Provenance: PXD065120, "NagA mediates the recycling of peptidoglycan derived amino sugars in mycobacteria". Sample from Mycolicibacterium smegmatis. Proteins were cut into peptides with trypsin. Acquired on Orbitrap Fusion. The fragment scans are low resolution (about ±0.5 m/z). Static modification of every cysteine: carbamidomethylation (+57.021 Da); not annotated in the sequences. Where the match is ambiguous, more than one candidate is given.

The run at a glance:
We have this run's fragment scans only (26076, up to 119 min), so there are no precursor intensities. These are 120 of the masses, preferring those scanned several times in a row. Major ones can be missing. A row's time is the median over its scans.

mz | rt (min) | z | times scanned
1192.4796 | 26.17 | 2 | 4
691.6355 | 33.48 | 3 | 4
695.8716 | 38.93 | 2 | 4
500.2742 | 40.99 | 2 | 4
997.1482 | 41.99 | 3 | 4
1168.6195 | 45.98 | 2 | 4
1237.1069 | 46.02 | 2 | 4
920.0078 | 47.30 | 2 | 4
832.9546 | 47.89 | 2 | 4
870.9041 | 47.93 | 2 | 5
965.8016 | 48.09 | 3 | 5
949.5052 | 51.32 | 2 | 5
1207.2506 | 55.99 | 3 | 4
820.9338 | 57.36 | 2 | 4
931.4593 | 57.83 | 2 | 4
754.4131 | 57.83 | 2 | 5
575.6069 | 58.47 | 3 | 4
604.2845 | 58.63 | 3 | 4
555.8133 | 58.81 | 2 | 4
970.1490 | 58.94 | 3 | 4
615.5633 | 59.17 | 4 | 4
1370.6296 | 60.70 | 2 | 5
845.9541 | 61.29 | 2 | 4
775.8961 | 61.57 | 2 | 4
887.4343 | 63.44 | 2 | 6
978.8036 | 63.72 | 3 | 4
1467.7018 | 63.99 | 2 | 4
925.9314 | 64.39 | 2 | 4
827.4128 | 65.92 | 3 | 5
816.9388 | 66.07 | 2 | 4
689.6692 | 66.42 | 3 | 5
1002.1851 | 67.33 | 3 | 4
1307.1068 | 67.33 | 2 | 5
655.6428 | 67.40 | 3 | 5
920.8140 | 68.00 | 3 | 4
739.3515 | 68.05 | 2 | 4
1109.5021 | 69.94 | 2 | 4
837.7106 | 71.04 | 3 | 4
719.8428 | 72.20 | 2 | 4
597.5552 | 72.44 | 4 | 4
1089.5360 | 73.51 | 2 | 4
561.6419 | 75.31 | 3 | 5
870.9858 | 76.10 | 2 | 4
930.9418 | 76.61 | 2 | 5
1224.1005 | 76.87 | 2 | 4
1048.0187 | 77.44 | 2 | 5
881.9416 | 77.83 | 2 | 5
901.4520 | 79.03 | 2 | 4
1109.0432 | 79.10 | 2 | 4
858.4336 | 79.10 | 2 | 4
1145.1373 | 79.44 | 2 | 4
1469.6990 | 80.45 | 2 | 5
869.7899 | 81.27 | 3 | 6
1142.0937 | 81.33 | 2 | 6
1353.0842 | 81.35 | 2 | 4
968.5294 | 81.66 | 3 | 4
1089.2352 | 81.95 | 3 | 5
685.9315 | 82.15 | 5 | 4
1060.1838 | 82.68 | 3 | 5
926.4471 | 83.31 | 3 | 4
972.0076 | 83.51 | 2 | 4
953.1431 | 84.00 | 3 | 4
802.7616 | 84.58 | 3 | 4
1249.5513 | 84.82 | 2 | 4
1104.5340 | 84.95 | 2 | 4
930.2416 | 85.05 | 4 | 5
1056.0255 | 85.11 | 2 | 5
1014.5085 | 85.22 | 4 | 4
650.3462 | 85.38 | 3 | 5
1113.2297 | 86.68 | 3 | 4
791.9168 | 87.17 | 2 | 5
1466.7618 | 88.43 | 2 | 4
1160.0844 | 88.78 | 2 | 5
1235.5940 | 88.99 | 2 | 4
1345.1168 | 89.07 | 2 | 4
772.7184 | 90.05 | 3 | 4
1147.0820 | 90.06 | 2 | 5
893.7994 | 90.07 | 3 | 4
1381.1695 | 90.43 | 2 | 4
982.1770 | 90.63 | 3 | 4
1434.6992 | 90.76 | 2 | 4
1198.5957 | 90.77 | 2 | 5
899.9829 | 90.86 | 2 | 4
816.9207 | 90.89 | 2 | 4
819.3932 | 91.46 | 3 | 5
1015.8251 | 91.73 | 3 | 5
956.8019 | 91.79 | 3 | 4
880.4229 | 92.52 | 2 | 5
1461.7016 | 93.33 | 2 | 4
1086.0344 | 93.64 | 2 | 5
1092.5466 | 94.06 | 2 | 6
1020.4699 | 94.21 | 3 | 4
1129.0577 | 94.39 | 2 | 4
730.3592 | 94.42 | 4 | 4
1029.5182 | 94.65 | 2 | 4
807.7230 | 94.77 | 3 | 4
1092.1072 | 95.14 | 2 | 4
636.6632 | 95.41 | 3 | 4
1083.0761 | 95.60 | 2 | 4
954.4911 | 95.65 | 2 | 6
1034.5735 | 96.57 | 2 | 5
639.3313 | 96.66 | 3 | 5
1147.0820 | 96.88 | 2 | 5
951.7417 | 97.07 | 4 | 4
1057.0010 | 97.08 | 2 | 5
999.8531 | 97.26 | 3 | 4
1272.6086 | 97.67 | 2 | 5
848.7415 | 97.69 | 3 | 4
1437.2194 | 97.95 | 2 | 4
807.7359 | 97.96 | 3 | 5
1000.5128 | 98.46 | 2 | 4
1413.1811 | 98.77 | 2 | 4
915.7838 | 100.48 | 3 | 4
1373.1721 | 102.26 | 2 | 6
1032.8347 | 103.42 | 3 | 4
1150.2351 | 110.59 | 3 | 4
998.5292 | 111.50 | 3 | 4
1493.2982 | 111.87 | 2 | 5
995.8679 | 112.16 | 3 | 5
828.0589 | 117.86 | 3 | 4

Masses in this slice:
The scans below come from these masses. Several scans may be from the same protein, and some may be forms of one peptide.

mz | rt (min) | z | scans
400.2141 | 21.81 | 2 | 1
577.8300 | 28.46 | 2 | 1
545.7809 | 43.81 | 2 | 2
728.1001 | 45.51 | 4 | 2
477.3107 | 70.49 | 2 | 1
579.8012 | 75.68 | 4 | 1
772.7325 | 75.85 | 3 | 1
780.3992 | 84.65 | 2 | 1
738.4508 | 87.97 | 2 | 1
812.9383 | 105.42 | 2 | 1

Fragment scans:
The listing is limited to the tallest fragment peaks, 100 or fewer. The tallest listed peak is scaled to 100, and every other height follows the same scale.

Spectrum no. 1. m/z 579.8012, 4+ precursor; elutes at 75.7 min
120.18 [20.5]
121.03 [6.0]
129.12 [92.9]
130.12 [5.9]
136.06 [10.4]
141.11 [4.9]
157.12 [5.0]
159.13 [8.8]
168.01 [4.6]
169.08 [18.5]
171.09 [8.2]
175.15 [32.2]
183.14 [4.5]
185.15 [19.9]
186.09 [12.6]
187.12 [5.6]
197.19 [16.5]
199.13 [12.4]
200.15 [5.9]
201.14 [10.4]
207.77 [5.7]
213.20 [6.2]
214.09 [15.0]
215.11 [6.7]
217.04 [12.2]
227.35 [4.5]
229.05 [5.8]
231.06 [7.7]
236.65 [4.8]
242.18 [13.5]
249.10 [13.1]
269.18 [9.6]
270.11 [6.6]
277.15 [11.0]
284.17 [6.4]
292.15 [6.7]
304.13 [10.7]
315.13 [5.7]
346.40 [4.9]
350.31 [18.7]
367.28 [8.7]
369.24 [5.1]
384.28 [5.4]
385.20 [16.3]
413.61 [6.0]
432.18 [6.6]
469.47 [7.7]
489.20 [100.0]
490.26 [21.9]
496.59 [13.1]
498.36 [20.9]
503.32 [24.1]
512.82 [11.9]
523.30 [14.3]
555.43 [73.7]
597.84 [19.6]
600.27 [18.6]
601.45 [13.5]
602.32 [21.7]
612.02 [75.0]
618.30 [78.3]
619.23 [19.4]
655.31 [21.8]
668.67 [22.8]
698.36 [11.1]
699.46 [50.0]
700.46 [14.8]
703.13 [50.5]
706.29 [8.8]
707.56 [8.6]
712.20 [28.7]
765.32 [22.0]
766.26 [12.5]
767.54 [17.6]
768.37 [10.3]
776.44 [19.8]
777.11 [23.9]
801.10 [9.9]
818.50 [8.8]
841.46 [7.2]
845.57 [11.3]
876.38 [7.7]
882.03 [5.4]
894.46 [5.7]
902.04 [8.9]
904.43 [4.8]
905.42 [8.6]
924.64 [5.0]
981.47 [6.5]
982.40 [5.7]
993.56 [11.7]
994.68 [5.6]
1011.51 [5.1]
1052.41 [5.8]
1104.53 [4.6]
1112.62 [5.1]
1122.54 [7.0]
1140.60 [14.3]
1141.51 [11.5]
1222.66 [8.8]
Peak assignments: {"y1": 175.15, "y2": 304.13, "y3": 432.18, "y4": 489.20, "y5": 618.30, "y6": 765.32, "y7": 894.46, "y8": 981.47, "y15 2+": 904.43, "b2": 171.09, "b3": 284.17, "b10 2+": 555.43, "b11": 1222.66, "b11 2+": 612.02, "b12 2+": 668.67, "b13 2+": 712.20, "b14 2+": 776.44, "y1-H2O": 157.12, "y5-H2O": 600.27, "y7-H2O": 876.38, "b14-H2O 2+": 767.54, "b16-H2O 2+": 905.42, "F immonium": 120.18, "y4 isotope": 490.26, "y5 isotope": 619.23, "y6 isotope": 766.26}
Best match: LGLKPDDRVDLISEFEGQER (0.99)

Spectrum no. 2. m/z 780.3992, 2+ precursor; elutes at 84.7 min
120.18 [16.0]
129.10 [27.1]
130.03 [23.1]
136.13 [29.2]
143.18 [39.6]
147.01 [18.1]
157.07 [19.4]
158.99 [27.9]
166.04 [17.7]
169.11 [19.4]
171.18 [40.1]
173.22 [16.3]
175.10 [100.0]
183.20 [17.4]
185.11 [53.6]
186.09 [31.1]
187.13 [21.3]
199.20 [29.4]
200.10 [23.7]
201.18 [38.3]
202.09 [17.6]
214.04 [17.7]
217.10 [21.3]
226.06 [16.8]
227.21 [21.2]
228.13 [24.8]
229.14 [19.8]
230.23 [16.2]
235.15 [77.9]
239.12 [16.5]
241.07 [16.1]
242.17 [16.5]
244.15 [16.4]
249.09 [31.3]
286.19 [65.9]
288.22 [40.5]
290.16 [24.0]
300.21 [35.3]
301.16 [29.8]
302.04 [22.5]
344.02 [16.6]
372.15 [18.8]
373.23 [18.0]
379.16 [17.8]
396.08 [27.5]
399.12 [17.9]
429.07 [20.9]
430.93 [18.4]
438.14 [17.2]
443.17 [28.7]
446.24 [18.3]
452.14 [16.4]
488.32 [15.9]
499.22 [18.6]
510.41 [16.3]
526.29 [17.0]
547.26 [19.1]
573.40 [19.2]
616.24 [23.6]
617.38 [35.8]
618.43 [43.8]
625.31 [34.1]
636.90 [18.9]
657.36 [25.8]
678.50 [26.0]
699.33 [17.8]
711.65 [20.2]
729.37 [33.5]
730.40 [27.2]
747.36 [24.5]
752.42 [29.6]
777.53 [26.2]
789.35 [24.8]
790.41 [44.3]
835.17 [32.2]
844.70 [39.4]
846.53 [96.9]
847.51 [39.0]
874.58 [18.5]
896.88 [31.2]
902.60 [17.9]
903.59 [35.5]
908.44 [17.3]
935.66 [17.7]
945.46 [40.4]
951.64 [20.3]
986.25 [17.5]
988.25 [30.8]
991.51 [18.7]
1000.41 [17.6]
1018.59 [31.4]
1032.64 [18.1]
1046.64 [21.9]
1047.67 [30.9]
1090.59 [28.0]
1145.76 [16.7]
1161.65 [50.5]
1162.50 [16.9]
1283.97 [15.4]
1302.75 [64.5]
Peak assignments: {"y1": 175.10, "y2": 290.16, "y5": 547.26, "y6": 618.43, "y7": 747.36, "y8": 846.53, "y9": 945.46, "y10": 1046.64, "y11": 1161.65, "b2": 171.18, "b3": 286.19, "a2": 143.18, "y8 isotope": 847.51, "y11 isotope": 1162.50}
Best match: AVDLDTVVEASGIDR (0.99)

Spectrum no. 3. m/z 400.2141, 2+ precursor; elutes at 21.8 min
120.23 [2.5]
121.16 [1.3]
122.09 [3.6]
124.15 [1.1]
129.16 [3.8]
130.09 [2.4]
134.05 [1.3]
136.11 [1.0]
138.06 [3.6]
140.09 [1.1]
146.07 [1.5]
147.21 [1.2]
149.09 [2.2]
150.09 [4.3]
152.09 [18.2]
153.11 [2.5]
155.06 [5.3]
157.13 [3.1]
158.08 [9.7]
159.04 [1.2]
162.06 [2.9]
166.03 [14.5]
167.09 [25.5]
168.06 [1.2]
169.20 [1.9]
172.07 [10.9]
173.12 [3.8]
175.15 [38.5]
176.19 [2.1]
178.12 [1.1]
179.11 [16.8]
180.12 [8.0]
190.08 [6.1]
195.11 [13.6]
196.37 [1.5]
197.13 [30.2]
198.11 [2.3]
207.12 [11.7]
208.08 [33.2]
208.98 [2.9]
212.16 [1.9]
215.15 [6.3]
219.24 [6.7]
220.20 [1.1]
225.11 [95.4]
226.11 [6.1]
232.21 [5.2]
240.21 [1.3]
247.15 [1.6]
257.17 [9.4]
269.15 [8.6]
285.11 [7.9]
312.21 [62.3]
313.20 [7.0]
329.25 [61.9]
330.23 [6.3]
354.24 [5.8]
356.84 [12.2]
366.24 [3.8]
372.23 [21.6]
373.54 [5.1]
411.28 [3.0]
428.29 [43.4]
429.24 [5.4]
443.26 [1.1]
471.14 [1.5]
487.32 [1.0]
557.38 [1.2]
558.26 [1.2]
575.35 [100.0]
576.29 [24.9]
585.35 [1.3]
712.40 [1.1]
Peak assignments: {"y1": 175.15, "y2": 232.21, "y3": 329.25, "y4": 428.29, "y5": 575.35, "y6 2+": 356.84, "b2": 225.11, "b3": 372.23, "y1-H2O": 157.13, "y1-NH3": 158.08, "y2-NH3": 215.15, "y3-NH3": 312.21, "y4-NH3": 411.28, "b2-H2O": 207.12, "b3-H2O": 354.24, "a2": 197.13, "F immonium": 120.23, "y4 isotope": 429.24, "y5 isotope": 576.29}
Best match: SHFVPGR (0.99)

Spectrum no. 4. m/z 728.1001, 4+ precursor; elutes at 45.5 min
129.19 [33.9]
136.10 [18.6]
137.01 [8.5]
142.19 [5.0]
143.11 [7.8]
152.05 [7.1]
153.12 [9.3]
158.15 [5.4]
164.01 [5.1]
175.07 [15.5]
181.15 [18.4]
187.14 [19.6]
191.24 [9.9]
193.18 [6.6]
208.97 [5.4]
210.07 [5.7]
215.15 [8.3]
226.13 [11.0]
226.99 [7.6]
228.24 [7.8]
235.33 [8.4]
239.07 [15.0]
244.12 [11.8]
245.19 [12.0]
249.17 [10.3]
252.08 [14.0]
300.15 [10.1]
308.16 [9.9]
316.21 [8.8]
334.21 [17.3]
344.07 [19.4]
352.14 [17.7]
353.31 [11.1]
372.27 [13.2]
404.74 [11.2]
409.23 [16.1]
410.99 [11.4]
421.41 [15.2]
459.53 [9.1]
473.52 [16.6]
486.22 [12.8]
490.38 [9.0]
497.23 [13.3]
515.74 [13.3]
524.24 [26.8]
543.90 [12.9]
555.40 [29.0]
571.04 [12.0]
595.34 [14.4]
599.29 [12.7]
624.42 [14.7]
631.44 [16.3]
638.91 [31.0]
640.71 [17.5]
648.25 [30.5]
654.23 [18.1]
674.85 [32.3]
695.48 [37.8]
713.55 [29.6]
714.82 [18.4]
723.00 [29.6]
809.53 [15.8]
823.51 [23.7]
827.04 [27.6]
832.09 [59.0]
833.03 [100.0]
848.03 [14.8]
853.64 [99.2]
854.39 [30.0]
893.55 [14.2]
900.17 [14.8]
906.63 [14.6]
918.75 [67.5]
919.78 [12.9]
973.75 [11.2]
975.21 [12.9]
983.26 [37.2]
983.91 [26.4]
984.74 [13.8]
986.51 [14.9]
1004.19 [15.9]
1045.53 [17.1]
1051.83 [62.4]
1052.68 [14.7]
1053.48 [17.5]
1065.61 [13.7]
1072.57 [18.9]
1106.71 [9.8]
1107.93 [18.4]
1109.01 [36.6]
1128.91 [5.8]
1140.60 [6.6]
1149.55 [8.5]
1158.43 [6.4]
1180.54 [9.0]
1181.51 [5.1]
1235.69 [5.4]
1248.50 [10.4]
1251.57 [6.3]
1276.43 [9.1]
Peak assignments: {"y1": 175.07, "y3": 409.23, "y4": 524.24, "y9": 1106.71, "y11 2+": 713.55, "y13 2+": 832.09, "y15 2+": 918.75, "y16 2+": 983.26, "y17 2+": 1051.83, "y18 2+": 1107.93, "y21 3+": 853.64, "b2": 215.15, "b3": 352.14, "b6": 695.48, "b7 2+": 404.74, "b8 2+": 473.52, "b21 2+": 1251.57, "y1-NH3": 158.15, "b3-H2O": 334.21, "a2": 187.14, "Y immonium": 136.10}
Best match: LTHPM(+15.99)VLHEGDTHYRPIAWDDAYR (0.99)

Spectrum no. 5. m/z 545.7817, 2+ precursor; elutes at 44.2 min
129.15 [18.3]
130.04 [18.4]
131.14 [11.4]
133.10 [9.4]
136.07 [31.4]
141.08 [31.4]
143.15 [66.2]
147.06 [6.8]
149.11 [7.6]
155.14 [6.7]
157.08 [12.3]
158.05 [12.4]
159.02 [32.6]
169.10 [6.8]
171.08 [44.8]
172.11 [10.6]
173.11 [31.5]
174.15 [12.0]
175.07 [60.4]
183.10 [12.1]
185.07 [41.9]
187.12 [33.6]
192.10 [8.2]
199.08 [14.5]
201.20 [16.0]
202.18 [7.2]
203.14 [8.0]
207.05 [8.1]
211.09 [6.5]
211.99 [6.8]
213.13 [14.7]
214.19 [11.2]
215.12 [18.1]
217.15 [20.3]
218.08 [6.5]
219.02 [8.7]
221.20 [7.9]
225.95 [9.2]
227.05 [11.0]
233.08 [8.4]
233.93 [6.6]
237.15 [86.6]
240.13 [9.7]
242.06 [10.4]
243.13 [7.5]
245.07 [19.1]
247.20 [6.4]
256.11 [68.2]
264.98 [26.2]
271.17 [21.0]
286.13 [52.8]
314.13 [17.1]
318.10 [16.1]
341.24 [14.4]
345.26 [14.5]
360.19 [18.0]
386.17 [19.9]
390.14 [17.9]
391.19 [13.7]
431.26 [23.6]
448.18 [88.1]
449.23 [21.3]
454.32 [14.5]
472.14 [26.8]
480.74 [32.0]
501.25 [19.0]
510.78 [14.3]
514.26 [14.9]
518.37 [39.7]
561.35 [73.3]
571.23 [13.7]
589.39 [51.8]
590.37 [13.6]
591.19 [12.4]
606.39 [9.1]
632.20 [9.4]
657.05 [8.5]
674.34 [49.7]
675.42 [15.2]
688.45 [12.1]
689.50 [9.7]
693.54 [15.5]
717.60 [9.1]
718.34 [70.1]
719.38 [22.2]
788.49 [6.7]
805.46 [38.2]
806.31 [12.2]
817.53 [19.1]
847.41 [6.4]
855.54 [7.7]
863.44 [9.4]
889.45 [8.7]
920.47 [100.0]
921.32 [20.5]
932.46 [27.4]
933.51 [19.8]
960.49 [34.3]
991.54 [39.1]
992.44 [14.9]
Peak assignments: {"y1": 175.07, "y3": 391.19, "y4": 448.18, "y5": 561.35, "y6": 674.34, "y7": 805.46, "y8": 920.47, "y9": 991.54, "b2": 171.08, "b3": 286.13, "y1-H2O": 157.08, "y1-NH3": 158.05, "y7-NH3": 788.49, "a2": 143.15, "y4 isotope": 449.23, "y6 isotope": 675.42, "y7 isotope": 806.31, "y8 isotope": 921.32, "y9 isotope": 992.44}
Best match: VADMLIGSER (0.99)

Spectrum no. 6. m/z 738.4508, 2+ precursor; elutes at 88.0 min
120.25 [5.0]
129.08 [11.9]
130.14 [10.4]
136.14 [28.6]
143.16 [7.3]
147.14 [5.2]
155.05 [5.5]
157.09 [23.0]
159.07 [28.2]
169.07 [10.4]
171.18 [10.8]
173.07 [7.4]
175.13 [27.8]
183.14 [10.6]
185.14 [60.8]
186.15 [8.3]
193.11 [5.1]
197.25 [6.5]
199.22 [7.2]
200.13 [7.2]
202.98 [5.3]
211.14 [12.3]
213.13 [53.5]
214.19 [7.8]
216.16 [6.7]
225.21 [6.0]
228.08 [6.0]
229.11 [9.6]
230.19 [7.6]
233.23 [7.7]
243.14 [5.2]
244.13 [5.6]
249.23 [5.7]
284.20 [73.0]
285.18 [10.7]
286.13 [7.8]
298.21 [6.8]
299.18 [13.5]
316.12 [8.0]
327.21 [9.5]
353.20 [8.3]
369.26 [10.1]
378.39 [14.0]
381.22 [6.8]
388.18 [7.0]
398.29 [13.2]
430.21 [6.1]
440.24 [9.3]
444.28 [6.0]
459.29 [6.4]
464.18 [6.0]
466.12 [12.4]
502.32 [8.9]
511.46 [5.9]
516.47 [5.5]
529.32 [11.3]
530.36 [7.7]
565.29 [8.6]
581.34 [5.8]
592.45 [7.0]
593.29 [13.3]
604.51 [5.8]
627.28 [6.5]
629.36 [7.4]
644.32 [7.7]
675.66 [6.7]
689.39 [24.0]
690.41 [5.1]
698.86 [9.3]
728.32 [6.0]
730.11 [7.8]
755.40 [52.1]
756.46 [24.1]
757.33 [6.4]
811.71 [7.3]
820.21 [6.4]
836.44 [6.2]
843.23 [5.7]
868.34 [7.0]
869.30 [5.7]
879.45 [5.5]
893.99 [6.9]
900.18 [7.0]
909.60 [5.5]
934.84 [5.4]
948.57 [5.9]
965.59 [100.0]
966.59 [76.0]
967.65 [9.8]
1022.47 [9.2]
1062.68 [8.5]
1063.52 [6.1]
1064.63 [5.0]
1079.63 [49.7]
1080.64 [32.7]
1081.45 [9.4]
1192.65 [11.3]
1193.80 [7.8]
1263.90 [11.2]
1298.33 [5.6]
Peak assignments: {"y1": 175.13, "y5": 529.32, "y7": 755.40, "y7 2+": 378.39, "y9": 965.59, "y10": 1079.63, "y11": 1192.65, "y13 2+": 689.39, "b2": 213.13, "b3": 284.20, "y1-H2O": 157.09, "y4-H2O": 440.24, "y9-NH3": 948.57, "y10-NH3": 1062.68, "a2": 185.14, "a4": 369.26, "y7 isotope": 756.46, "y9 isotope": 966.59, "y10-NH3 isotope": 1063.52, "y10 isotope": 1080.64, "y11 isotope": 1193.80}
Best match: VIAINPLPEAGLIR (0.99)

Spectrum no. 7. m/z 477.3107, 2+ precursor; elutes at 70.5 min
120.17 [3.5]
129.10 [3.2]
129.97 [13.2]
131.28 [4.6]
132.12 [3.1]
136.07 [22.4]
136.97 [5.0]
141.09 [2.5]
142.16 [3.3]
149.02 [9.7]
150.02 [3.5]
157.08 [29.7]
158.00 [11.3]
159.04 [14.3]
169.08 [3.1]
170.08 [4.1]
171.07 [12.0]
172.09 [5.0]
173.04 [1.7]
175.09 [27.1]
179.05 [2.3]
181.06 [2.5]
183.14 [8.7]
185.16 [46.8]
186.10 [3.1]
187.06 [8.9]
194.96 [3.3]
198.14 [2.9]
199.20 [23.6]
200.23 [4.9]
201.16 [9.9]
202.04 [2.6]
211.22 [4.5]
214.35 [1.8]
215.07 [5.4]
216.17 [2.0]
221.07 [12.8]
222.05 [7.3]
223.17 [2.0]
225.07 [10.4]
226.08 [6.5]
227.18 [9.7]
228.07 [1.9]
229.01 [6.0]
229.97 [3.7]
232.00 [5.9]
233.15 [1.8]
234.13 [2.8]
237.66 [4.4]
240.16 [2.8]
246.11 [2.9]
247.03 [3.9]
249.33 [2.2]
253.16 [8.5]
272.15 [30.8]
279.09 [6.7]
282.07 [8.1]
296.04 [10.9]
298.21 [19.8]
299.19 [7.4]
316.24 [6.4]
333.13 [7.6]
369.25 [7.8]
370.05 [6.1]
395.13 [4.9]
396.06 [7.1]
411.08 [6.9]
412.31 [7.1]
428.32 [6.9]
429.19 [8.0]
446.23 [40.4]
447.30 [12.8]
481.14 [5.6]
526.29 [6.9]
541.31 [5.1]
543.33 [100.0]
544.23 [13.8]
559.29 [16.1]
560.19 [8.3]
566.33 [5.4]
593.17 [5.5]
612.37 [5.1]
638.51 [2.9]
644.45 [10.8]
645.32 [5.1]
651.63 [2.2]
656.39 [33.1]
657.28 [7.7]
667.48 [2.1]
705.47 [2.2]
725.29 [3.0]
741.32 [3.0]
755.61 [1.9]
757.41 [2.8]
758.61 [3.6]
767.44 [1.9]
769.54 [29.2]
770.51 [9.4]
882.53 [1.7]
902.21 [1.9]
Peak assignments: {"y1": 175.09, "y4": 446.23, "y5": 543.33, "y5 2+": 272.15, "y6": 656.39, "y7": 769.54, "b2": 185.16, "b3": 298.21, "y2-NH3": 215.07, "y4-H2O": 428.32, "y5-NH3": 526.29, "a2 or y1-H2O": 157.08, "y4 isotope": 447.30, "y5 isotope": 544.23, "y6 isotope": 657.28, "y7 isotope": 770.51}
Best match: ALILPTLGR (0.99)

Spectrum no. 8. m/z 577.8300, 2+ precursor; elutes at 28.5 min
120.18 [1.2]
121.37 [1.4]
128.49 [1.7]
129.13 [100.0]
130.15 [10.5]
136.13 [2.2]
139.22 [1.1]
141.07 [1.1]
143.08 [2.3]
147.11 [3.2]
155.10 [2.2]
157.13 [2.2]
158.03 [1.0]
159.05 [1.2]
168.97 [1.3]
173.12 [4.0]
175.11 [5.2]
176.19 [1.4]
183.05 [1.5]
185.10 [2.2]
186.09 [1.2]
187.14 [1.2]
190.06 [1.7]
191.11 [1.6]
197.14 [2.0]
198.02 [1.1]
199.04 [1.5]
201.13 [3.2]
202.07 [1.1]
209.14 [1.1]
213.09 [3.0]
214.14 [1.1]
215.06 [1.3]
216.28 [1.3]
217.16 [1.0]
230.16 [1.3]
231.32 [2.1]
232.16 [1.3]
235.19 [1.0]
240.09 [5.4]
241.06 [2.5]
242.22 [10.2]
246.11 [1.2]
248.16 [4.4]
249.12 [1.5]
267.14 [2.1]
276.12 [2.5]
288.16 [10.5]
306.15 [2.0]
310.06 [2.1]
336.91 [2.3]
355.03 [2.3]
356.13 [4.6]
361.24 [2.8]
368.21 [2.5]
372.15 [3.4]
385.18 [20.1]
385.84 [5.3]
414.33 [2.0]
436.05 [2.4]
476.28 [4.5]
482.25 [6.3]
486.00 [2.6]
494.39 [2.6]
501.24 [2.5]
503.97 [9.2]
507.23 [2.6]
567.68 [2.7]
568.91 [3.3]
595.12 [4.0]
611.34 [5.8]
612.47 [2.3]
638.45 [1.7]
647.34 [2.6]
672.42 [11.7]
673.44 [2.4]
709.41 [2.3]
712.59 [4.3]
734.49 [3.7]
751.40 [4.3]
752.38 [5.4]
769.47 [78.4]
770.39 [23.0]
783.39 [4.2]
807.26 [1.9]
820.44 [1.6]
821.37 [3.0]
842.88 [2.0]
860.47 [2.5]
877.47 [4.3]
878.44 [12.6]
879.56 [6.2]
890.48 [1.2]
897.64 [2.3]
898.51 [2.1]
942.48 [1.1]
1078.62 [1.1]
Peak assignments: {"y1": 175.11, "y2": 288.16, "y6": 672.42, "y7": 769.47, "y7 2+": 385.18, "y8": 897.64, "b5 2+": 242.22, "y1-H2O": 157.13, "y7-H2O": 751.40, "y7-NH3": 752.38, "b3-H2O": 240.09, "b4-H2O": 368.21, "y6 isotope": 673.44, "y7 isotope": 770.39}
Best match: GSLKPPSAELR (0.98)

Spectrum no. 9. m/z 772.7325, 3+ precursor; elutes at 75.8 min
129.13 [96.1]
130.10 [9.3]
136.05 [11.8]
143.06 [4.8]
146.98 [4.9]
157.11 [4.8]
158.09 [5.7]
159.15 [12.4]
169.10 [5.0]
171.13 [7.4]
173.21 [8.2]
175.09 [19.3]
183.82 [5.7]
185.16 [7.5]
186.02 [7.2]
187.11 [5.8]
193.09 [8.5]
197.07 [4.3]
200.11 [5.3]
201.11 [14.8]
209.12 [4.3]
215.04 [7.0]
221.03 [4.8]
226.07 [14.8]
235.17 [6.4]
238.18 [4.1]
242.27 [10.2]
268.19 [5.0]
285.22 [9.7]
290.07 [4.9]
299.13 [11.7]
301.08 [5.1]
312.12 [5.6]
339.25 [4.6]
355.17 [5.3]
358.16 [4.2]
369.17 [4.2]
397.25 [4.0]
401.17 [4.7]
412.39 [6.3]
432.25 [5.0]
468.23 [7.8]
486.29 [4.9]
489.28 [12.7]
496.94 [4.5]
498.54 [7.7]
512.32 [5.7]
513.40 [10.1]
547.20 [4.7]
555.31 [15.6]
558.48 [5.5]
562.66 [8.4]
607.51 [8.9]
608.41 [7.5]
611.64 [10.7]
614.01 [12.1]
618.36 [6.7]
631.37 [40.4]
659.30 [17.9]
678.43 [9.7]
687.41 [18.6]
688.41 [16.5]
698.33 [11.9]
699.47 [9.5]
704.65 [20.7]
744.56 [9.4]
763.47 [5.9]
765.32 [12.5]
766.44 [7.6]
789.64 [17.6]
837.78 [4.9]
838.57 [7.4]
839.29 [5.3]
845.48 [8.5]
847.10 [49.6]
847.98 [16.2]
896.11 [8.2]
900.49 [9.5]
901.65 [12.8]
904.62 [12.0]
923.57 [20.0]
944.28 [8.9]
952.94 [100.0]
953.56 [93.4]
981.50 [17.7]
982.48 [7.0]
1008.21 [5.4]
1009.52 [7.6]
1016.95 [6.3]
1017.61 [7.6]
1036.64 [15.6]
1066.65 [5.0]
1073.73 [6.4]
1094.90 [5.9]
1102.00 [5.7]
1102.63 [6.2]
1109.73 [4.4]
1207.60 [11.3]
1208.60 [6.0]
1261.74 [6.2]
The same neutral mass as scan 1, in a different charge state and at about the same time. Shared peaks include scan 1's b10 2+, y1, y3, y4, y5, y6, y8 and y15 2+.
Peak assignments: {"y1": 175.09, "y3": 432.25, "y4": 489.28, "y5": 618.36, "y6": 765.32, "y8": 981.50, "y10": 1207.60, "y13 2+": 789.64, "y14 2+": 847.10, "y15 2+": 904.62, "y16 2+": 952.94, "y17 2+": 1016.95, "y17 3+": 678.43, "y18 2+": 1073.73, "b2": 171.13, "b4": 412.39, "b10": 1109.73, "b10 2+": 555.31, "y1-H2O": 157.11, "y1-NH3": 158.09, "y6 isotope": 766.44, "y8 isotope": 982.48, "y10 isotope": 1208.60}
Best match: LGLKPDDRVDLISEFEGQER (0.99)

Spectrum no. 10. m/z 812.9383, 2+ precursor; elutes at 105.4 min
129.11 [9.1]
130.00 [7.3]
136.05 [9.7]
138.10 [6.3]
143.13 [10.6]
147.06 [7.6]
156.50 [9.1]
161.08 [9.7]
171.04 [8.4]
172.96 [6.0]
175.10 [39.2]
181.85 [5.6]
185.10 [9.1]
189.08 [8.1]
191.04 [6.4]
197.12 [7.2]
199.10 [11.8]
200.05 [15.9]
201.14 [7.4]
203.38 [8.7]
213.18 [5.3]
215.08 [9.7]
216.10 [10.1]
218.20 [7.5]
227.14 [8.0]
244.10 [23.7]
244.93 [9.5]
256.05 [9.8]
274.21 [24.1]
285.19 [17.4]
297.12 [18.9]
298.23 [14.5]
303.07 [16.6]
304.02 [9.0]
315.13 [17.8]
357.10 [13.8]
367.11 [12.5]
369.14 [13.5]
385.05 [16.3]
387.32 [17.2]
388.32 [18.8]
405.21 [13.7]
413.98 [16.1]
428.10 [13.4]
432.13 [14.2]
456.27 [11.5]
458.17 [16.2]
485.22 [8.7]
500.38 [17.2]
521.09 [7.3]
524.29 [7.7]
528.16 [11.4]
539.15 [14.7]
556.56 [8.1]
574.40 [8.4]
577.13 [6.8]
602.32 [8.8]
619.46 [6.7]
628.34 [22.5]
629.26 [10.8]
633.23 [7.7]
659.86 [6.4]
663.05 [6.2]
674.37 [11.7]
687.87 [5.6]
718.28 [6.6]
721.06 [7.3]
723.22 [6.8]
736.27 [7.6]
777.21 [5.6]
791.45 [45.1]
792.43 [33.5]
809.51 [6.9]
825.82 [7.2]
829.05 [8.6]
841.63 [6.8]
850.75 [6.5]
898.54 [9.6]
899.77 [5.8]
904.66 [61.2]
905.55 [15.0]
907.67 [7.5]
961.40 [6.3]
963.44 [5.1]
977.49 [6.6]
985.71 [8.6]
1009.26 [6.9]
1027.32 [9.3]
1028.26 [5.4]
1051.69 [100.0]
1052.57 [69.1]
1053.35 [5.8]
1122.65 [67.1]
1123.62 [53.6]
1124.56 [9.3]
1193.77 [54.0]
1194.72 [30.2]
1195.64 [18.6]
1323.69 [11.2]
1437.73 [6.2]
Peak assignments: {"y1": 175.10, "y2": 274.21, "y3": 387.32, "y4": 500.38, "y5": 628.34, "y6": 791.45, "y7": 904.66, "y8": 1051.69, "y9": 1122.65, "y10": 1193.77, "b2": 189.08, "b3": 303.07, "b4": 432.13, "b6": 574.40, "b2-H2O": 171.04, "b3-H2O": 285.19, "b5-H2O": 485.22, "a2": 161.08, "a12": 1323.69, "Y immonium": 136.05, "y5 isotope": 629.26, "y7 isotope": 905.55, "y8 isotope": 1052.57, "y9 isotope": 1123.62, "y10 isotope": 1194.72}
Best match: TSNEAAFLYQLLVR (0.99)

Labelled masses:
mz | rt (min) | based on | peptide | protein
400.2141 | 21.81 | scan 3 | SHFVPGR | Oxidoreductase alpha (Molybdopterin) subunit (I7FQI9)
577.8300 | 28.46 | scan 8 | GSLKPPSAELR | Oxidoreductase alpha (Molybdopterin) subunit (I7FQI9)
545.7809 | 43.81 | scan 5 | VADMLIGSER | Oxidoreductase alpha (Molybdopterin) subunit (I7FQI9)
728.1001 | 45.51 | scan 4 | LTHPM(+15.99)VLHEGDTHYRPIAWDDAYR | Oxidoreductase alpha (Molybdopterin) subunit (I7FQI9)
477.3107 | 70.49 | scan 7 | ALILPTLGR | Oxidoreductase alpha (Molybdopterin) subunit (I7FQI9)
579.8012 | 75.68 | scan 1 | LGLKPDDRVDLISEFEGQER | Oxidoreductase alpha (Molybdopterin) subunit (I7FQI9)
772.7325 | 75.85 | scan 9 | LGLKPDDRVDLISEFEGQER | Oxidoreductase alpha (Molybdopterin) subunit (I7FQI9)
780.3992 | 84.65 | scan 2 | AVDLDTVVEASGIDR | Oxidoreductase alpha (Molybdopterin) subunit (I7FQI9)
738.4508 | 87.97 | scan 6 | VIAINPLPEAGLIR | Oxidoreductase alpha (Molybdopterin) subunit (I7FQI9)
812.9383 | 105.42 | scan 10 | TSNEAAFLYQLLVR | Oxidoreductase alpha (Molybdopterin) subunit (I7FQI9)

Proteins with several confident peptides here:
- Scans 1, 2, 3, 4, 5, 6, 7, 8, 9 and 10: 9 peptides of Oxidoreductase alpha (Molybdopterin) subunit (MSMEI_4549, I7FQI9). These scans cover residues 129-152, 175-188, 260-273, 346-360, 366-375, 511-517, 519-527, 554-564 and 698-717 of its 774 residues.